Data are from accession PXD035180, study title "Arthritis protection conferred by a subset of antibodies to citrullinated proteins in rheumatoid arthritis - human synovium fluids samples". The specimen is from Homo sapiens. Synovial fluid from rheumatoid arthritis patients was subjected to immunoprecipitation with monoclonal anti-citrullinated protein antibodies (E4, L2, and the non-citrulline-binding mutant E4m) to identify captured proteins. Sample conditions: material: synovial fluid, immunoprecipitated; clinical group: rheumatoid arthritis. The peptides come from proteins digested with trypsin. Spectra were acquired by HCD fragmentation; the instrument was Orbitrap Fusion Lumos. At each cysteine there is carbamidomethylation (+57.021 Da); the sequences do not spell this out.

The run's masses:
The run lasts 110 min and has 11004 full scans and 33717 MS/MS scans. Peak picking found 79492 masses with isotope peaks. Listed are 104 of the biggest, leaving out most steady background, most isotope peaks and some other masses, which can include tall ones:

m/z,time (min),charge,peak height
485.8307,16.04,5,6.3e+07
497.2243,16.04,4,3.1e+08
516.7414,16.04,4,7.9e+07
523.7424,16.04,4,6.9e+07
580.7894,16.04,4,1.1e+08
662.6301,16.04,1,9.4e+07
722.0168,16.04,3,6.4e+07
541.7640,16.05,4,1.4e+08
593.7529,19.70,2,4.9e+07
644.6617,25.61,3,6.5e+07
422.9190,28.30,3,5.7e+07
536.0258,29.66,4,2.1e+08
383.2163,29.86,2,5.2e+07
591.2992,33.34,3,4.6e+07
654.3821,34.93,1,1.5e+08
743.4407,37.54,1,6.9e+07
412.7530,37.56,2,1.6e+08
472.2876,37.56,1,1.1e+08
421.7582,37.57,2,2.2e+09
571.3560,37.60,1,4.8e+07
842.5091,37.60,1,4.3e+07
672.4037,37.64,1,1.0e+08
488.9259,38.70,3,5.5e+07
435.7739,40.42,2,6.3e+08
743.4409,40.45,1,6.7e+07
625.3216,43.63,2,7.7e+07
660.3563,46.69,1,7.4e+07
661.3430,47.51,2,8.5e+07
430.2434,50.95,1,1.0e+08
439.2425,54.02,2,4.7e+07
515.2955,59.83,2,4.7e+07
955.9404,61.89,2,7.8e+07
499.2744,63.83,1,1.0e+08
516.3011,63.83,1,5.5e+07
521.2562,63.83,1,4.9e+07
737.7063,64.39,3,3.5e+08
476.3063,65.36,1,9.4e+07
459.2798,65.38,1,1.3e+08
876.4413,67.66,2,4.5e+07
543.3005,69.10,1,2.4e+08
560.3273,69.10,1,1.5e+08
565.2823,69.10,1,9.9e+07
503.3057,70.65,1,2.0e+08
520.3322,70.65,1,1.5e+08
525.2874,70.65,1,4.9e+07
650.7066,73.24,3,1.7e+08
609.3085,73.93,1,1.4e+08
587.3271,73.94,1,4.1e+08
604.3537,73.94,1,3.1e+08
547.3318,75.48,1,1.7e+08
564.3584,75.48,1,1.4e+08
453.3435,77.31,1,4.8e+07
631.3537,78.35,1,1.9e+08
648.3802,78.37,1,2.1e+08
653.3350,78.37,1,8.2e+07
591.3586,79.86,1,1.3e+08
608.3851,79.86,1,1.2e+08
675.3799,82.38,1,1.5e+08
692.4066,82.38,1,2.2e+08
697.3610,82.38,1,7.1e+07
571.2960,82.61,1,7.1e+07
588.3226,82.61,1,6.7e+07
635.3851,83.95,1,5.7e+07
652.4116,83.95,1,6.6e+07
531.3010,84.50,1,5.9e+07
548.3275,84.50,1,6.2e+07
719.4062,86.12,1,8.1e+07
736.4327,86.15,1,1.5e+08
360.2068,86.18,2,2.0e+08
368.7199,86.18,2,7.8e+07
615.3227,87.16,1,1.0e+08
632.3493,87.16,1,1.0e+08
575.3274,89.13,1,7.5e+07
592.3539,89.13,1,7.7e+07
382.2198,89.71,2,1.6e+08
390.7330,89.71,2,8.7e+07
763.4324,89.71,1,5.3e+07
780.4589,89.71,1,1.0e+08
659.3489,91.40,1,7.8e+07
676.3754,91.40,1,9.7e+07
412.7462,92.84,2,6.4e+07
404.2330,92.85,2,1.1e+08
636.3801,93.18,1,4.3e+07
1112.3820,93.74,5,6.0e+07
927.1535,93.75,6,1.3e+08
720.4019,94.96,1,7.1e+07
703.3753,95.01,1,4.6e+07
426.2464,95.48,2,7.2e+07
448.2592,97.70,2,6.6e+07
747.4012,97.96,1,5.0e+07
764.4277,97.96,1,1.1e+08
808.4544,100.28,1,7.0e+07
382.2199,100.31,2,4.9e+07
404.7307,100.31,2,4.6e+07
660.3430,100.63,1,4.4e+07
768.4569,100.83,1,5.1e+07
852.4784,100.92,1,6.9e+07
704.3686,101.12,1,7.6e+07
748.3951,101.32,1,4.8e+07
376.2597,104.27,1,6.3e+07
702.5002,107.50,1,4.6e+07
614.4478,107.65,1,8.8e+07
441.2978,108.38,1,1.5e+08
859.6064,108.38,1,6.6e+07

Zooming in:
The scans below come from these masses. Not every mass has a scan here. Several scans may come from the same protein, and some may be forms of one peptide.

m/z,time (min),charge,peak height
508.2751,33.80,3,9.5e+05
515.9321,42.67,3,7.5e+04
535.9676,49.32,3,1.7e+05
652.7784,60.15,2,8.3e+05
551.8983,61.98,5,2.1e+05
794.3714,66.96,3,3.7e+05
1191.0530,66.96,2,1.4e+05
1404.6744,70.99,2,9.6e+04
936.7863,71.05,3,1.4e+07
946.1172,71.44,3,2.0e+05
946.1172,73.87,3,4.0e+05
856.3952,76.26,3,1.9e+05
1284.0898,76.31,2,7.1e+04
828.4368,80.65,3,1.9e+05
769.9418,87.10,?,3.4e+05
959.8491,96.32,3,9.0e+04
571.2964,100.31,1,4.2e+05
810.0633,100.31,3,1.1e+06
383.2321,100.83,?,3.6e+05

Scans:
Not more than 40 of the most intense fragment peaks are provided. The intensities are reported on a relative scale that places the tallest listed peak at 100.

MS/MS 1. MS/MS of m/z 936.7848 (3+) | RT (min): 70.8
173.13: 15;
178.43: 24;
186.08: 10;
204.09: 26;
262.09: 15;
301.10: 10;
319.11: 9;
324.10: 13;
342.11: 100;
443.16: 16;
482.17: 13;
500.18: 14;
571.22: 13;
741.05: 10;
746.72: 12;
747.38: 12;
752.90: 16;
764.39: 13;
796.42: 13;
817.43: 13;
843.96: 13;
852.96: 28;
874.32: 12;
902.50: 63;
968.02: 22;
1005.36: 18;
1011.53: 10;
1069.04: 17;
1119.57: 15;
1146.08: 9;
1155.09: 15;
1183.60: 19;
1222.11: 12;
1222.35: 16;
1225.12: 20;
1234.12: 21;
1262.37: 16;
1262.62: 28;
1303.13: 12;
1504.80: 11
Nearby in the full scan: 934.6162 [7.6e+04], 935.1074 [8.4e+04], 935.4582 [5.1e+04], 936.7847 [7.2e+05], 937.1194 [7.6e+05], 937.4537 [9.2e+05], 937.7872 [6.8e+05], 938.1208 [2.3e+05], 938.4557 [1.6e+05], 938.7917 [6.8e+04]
Peaks accounted for: {"a2": 173.13, "int TC": 262.09, "int GTC-H2O": 301.10, "int GTC": 319.11, "y2-H2O": 324.10, "y2": 342.11, "y3": 443.16, "y4-H2O": 482.17, "y4": 500.18, "y5": 571.22, "b14^2": 752.90, "b15^2": 796.42, "b16-H2O^2": 843.96, "b16^2": 852.96, "y8": 874.32, "b17^2": 902.50, "b18^2": 968.02, "y9": 1005.36, "b19^2": 1011.53, "b20^2": 1069.04, "b21^2": 1119.57, "b22-H2O^2": 1146.08, "b22^2": 1155.09, "b23^2": 1183.60, "b24-H2O^2": 1225.12, "b24^2": 1234.12, "b14": 1504.80}
Candidates:
1. TVDKSTGKPTLYNVSLVMSDTAGTCY: 90%

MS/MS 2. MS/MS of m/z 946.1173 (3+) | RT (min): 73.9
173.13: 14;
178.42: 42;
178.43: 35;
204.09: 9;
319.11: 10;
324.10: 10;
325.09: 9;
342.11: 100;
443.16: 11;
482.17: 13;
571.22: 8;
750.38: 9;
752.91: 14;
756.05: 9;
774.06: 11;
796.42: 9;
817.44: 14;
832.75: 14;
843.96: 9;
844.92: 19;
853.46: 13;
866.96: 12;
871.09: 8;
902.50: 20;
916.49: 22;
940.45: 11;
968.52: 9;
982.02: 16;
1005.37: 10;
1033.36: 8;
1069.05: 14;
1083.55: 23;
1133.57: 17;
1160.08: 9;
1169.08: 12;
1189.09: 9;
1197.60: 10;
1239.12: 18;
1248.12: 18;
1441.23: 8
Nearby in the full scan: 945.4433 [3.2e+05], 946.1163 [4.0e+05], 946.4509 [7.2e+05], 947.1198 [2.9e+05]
Peaks accounted for: {"a2": 173.13, "int GTC": 319.11, "y2-H2O": 324.10, "y2": 342.11, "y3": 443.16, "y4-H2O": 482.17, "y5": 571.22, "b14^2": 752.91, "b8": 817.44, "b16^2": 866.96, "b17^2": 916.49, "p-NH3^3": 940.45, "b18^2": 982.02, "y9": 1005.37, "b21^2": 1133.57, "b22-H2O^2": 1160.08, "b22^2": 1169.08, "b23-NH3^2": 1189.09, "b23^2": 1197.60, "b24-H2O^2": 1239.12, "b24^2": 1248.12}
Candidates:
1. TVDKSTGKPTLYNVS(+27.99)LVMSDTAGTCY: 25%
2. TVDKSTGKPTLYNVSLVMSDT(+27.99)AGTCY: 10%
The site of the modification is ambiguous.

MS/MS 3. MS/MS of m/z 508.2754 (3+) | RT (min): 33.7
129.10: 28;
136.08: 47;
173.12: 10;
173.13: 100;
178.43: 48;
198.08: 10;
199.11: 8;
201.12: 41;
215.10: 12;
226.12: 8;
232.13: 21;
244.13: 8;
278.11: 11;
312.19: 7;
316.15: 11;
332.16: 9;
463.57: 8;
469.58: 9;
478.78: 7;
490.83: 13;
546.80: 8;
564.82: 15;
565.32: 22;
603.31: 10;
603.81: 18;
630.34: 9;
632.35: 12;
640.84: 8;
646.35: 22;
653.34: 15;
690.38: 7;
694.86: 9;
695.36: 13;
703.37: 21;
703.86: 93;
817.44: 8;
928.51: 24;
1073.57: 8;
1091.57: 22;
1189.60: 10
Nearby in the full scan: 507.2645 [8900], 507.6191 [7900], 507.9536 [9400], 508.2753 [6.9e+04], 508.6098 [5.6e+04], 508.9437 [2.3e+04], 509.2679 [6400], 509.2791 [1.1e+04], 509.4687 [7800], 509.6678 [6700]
Peaks accounted for: {"immonium Y": 136.08, "a2": 173.13, "int PT": 199.11, "b2": 201.12, "y2-NH3": 215.10, "y2": 232.13, "int DK": 244.13, "int YN": 278.11, "int PTL": 312.19, "b3": 316.15, "b11^2": 564.82, "b12^2": 646.35, "y12-NH3^2": 653.34, "b13-NH3^2": 694.86, "b13-NH3^2 13C": 695.36, "b13^2": 703.37, "b8": 817.44}
Candidates:
1. TVDKSTGKPTLYNV: 90%

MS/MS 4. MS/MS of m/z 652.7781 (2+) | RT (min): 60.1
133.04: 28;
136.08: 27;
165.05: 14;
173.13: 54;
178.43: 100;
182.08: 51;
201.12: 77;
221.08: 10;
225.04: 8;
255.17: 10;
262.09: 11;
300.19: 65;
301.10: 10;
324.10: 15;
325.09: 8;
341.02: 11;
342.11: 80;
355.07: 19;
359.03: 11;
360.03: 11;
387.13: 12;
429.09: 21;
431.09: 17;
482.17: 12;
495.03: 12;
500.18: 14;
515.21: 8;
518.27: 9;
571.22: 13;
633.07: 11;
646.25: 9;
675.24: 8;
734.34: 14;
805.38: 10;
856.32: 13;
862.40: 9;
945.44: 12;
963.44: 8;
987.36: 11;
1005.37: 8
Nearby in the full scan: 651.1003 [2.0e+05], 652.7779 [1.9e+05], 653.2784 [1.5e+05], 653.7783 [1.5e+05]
Against scan 1, this peptide measures about 1503.79 Da lighter. Recurring here: scan 1's y2, y4, y5 and y9.
Peaks accounted for: {"immonium C(cam)": 133.04, "immonium Y": 136.08, "a2": 173.13, "y1": 182.08, "b2": 201.12, "int TC": 262.09, "b3": 300.19, "y2-H2O": 324.10, "y2": 342.11, "y4-H2O": 482.17, "y4": 500.18, "y5": 571.22, "b7": 734.34, "b8": 805.38, "y8-H2O": 856.32, "b9": 862.40, "b10-H2O": 945.44, "b10": 963.44, "y9-H2O": 987.36, "y9": 1005.37}
Candidates:
1. SLVMSDTAGTCY: 99%

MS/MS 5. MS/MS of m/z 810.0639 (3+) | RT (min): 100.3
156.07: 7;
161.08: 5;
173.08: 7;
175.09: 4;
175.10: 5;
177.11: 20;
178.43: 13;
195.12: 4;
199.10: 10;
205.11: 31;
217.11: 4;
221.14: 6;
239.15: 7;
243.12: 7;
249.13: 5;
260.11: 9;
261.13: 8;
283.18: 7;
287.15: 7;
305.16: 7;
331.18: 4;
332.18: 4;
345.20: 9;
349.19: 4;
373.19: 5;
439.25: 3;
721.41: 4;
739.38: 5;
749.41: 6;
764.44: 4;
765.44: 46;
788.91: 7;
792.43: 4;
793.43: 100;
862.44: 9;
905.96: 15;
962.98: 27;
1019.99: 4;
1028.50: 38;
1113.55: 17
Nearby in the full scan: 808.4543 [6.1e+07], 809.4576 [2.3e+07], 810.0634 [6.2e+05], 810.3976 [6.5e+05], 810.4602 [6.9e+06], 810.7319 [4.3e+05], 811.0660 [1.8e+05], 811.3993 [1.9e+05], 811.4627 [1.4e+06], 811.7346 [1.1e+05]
Peaks accounted for: {"a2": 175.09, "b3": 260.11, "a4": 345.20, "b4": 373.19, "y13^2": 739.38, "y14^2": 788.91, "y15^2": 862.44, "y16^2": 905.96, "y17^2": 962.98, "y18-NH3^2": 1019.99, "y18^2": 1028.50, "y20^2": 1113.55}
Candidates:
1. AMGIMNSFVNDIFERIAGEASR: 90%

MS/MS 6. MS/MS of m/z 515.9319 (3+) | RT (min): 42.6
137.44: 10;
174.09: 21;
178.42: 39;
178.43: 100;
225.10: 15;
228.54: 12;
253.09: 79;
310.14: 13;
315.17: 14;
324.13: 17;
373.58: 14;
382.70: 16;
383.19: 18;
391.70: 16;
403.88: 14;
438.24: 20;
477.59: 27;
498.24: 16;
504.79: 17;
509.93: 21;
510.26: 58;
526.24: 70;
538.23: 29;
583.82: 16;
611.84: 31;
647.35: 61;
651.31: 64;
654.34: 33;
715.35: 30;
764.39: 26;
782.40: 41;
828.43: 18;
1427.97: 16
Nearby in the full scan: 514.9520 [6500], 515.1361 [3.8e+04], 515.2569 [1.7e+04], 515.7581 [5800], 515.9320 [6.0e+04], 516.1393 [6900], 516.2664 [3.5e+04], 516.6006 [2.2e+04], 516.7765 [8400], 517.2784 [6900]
Peaks accounted for: {"a2": 225.10, "b2": 253.09, "b3": 324.13, "b7^2": 382.70, "y6-NH3^2": 383.19, "y6^2": 391.70, "y12^3": 477.59, "y8^2": 504.79, "p-H2O^3": 509.93, "p-NH3^3": 510.26, "y4": 526.24, "b5": 538.23, "y10^2": 611.84, "y11^2": 647.35, "b6": 651.31, "y5": 654.34, "b7": 764.39, "y6": 782.40}
Candidates:
1. DHAVDLIQKGYMR: 99%

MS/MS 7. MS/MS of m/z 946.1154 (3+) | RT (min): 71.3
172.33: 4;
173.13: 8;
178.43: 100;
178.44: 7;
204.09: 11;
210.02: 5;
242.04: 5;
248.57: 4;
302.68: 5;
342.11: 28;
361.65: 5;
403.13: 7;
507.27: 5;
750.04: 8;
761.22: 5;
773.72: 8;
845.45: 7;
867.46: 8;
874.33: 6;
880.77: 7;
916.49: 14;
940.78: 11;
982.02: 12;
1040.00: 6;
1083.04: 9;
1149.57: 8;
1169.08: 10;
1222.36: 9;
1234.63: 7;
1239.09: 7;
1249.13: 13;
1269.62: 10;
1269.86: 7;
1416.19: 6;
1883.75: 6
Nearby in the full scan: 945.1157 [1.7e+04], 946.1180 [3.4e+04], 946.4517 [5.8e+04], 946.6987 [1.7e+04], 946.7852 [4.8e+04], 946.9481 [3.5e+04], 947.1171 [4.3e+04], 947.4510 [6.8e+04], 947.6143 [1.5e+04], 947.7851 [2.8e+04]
Peaks accounted for: {"a2": 173.13, "y2": 342.11, "b8": 845.45, "y8": 874.33, "b17^2": 916.49, "b18^2": 982.02, "b20^2": 1083.04, "b22^2": 1169.08}
Candidates:
1. TVDKS(+27.99)TGKPTLYNVSLVMSDTAGTCY: 15%
2. T(+27.99)VDKSTGKPTLYNVSLVMSDTAGTCY: 10%
3. TVDKST(+27.99)GKPTLYNVSLVMSDTAGTCY: 10%
The site of the modification is ambiguous.

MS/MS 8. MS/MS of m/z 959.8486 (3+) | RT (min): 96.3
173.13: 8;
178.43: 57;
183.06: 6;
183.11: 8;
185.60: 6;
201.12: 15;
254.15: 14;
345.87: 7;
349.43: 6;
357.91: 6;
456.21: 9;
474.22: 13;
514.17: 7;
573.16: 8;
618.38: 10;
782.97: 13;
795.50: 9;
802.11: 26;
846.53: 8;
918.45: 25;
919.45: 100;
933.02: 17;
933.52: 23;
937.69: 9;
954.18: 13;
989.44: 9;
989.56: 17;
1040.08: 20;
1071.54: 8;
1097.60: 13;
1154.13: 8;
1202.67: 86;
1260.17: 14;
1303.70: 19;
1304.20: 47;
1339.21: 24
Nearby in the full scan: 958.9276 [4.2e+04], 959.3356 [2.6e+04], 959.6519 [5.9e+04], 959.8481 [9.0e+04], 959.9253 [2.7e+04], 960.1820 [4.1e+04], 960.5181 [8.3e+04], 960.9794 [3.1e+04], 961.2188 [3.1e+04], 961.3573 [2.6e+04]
Peaks accounted for: {"a2": 173.13, "b2-H2O": 183.11, "b2": 201.12, "b3-H2O": 254.15, "b5-H2O": 456.21, "b5": 474.22, "y12^2": 618.38, "y19^2": 933.02, "y19^2 13C": 933.52, "p-NH3^3": 954.18, "y20^2": 989.56, "y21^2": 1040.08, "y22^2": 1097.60, "y23^2": 1154.13, "y24^2": 1202.67, "b27^2": 1303.70, "b27^2 13C": 1304.20, "y27^2": 1339.21}
Candidates:
1. VTASDPLDTLGS(+27.99)EGALSPGGVASLLRLPR: 20%
2. VTASDPLDTLGSEGALS(+27.99)PGGVASLLRLPR: 20%
The site of the modification is ambiguous.

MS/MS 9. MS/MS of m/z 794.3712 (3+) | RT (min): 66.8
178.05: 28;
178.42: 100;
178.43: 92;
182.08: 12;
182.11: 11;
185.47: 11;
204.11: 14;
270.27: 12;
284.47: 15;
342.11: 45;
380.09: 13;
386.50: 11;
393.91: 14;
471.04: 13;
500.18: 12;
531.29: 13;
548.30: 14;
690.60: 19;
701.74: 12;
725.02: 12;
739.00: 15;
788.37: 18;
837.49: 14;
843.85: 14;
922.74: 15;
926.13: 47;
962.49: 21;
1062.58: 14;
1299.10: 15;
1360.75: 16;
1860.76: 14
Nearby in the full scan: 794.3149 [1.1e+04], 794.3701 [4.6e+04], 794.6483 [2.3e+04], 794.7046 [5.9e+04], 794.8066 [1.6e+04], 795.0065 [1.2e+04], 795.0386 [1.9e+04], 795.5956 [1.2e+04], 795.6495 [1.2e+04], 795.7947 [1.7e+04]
Relative to scan 4, this peptide measures about 1076.55 Da heavier. The peaks in common include that scan's y1, y2 and y4.
Peaks accounted for: {"y1": 182.08, "y2": 342.11, "y4": 500.18, "b10^2": 531.29, "p-H2O^3": 788.37, "b9": 962.49, "b13": 1360.75}
Candidates:
1. STGKPTLYNVSLVM(+15.99)SDTAGTCY: 90%

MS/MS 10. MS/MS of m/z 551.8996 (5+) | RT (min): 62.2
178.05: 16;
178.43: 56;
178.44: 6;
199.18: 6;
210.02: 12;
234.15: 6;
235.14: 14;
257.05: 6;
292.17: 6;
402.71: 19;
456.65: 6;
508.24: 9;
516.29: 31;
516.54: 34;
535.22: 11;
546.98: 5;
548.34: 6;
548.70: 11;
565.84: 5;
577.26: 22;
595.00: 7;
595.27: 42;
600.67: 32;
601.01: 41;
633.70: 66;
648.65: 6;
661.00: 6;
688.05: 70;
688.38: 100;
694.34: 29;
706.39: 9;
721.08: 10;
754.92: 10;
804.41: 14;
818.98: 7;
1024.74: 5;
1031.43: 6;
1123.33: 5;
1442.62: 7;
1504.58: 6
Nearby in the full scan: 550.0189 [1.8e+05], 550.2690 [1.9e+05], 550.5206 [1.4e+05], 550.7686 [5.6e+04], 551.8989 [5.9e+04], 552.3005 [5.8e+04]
Peaks accounted for: {"y2": 234.15, "int YK": 292.17, "y8^2": 402.71, "b4": 508.24, "b5-H2O": 577.26, "b5": 595.27, "y16^3": 600.67, "y16^3 13C": 601.01, "y17^3": 633.70, "y18^3": 688.05, "y18^3 13C": 688.38, "b6": 694.34, "y19^3": 721.08, "y14^2": 754.92, "y8": 804.41, "y15^2": 818.98}
Candidates:
1. KESYSVYVYKVLKQVHPDTGISSK: 90%

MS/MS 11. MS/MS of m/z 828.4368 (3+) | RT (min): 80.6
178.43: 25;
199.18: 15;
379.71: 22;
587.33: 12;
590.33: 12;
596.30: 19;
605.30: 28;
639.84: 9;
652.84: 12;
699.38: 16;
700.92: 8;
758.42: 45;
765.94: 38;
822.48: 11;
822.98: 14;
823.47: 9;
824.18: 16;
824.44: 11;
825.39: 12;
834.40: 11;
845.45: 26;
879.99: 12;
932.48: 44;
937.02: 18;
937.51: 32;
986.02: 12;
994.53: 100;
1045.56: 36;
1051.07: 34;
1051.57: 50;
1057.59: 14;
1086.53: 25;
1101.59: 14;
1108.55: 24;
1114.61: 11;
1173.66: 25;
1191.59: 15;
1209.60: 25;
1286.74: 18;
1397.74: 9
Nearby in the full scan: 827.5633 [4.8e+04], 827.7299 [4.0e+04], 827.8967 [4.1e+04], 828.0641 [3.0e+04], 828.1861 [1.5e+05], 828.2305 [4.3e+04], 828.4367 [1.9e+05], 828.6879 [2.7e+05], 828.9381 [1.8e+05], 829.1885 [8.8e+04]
Peaks accounted for: {"a2": 199.18, "b11-H2O^2": 596.30, "b11^2": 605.30, "b12-H2O^2": 652.84, "b15-NH3^2": 825.39, "b9": 994.53, "b10": 1108.55, "b11-H2O": 1191.59, "b11": 1209.60}
Candidates:
1. IITHPNFNGNTLDNDIMLIKLS: 60%

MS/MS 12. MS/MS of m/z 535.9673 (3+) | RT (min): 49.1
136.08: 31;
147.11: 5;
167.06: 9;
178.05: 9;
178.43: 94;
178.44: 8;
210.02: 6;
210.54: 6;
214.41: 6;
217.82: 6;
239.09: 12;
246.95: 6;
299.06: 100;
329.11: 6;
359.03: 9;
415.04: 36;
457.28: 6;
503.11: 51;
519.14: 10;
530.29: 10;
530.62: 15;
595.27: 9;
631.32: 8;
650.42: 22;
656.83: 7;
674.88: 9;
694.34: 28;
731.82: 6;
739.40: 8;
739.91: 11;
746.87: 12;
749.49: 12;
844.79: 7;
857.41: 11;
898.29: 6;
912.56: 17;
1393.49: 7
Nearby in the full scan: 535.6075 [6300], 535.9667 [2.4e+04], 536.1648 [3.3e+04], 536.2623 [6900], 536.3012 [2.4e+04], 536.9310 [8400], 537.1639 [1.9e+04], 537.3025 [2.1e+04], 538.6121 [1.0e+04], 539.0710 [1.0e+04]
Peaks accounted for: {"immonium Y": 136.08, "y1": 147.11, "p-NH3^3": 530.29, "p-NH3^3 13C": 530.62, "b5": 595.27, "y5": 650.42, "y11^2": 674.88, "b6": 694.34, "y12^2": 739.40, "y12^2 13C": 739.91, "y6": 749.49, "b7": 857.41, "y7": 912.56}
Candidates:
1. KESYSVYVYKVLK: 99%

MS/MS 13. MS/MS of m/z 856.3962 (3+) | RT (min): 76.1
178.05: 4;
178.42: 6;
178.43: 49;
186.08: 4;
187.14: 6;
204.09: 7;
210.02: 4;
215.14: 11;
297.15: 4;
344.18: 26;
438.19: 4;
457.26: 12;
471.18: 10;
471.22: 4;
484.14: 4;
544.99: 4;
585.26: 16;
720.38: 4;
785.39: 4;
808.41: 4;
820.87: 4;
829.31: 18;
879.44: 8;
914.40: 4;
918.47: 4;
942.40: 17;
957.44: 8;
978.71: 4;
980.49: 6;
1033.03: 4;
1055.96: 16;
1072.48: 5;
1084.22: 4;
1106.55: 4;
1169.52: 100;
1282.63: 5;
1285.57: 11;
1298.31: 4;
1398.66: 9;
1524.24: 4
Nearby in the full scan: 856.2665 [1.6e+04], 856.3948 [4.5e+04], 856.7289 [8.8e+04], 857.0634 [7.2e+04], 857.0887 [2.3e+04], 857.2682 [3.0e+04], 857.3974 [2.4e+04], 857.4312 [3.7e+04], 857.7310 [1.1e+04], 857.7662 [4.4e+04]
Peaks accounted for: {"a2": 187.14, "b2": 215.14, "b3": 344.18, "b4": 457.26, "int PGNSD": 471.18, "y10^2": 585.26, "y6": 785.39, "y14^2": 820.87, "y8": 957.44, "y19^2": 1055.96, "y9": 1072.48, "y10": 1169.52, "b12": 1285.57, "b13": 1398.66}
Candidates:
1. TLEIPGNSDPNM(+15.99)IPDGDFNSYVR: 90%

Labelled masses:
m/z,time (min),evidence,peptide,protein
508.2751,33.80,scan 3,TVDKSTGKPTLYNV,Immunoglobulin mu heavy chain (P0DOX6)
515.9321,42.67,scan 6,DHAVDLIQKGYMR,C4B (or a close relative)
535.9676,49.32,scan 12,KESYSVYVYKVLK,H2BC5 (or a close relative)
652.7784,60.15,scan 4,SLVMSDTAGTCY,Immunoglobulin mu heavy chain (P0DOX6)
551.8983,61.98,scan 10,KESYSVYVYKVLKQVHPDTGISSK,H2BC5 (or a close relative)
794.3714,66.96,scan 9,STGKPTLYNVSLVM(+15.99)SDTAGTCY,Immunoglobulin mu heavy chain (P0DOX6)
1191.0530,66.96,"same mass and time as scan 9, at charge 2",STGKPTLYNVSLVM(+15.99)SDTAGTCY,Immunoglobulin mu heavy chain (P0DOX6)
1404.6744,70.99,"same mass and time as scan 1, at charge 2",TVDKSTGKPTLYNVSLVMSDTAGTCY,Immunoglobulin mu heavy chain (P0DOX6)
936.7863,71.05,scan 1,TVDKSTGKPTLYNVSLVMSDTAGTCY,Immunoglobulin mu heavy chain (P0DOX6)
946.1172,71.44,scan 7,TVDKS(+27.99)TGKPTLYNVSLVMSDTAGTCY (only a guess),"Immunoglobulin mu heavy chain (P0DOX6), if the peptide is right"
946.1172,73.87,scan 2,TVDKSTGKPTLYNVS(+27.99)LVMSDTAGTCY (only a guess),"Immunoglobulin mu heavy chain (P0DOX6), if the peptide is right"
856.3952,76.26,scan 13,TLEIPGNSDPNM(+15.99)IPDGDFNSYVR,C4B (or a close relative)
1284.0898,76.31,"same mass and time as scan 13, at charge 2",TLEIPGNSDPNM(+15.99)IPDGDFNSYVR,C4B (or a close relative)
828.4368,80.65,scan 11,IITHPNFNGNTLDNDIMLIKLS (uncertain),"Trypsin (P00761) of Sus scrofa, a contaminant, if the peptide is right"
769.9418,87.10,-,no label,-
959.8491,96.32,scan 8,VTASDPLDTLGS(+27.99)EGALSPGGVASLLRLPR (only a guess),"C4B (or a close relative), if the peptide is right"
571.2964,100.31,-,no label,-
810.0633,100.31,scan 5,AMGIMNSFVNDIFERIAGEASR,H2BC5 (or a close relative)
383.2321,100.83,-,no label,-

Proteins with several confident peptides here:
- Scans 1, 3, 4 and 9: 4 peptides of Immunoglobulin mu heavy chain (P0DOX6). These scans cover residues 551-576 of its 576 residues. Scans 2 and 7 may belong here too.
- Scans 5, 10 and 12: 3 peptides of Histone H2B type 1-D (H2BC5, P58876). These scans cover residues 35-80 of its 126 residues. Each could also come from a close relative.
- Scans 6 and 13: 2 peptides of Complement C4-B (C4B, P0C0L5). These scans cover residues 957-979 and 1043-1055 of its 1744 residues. Each could also come from a close relative. Scan 8 may belong here too.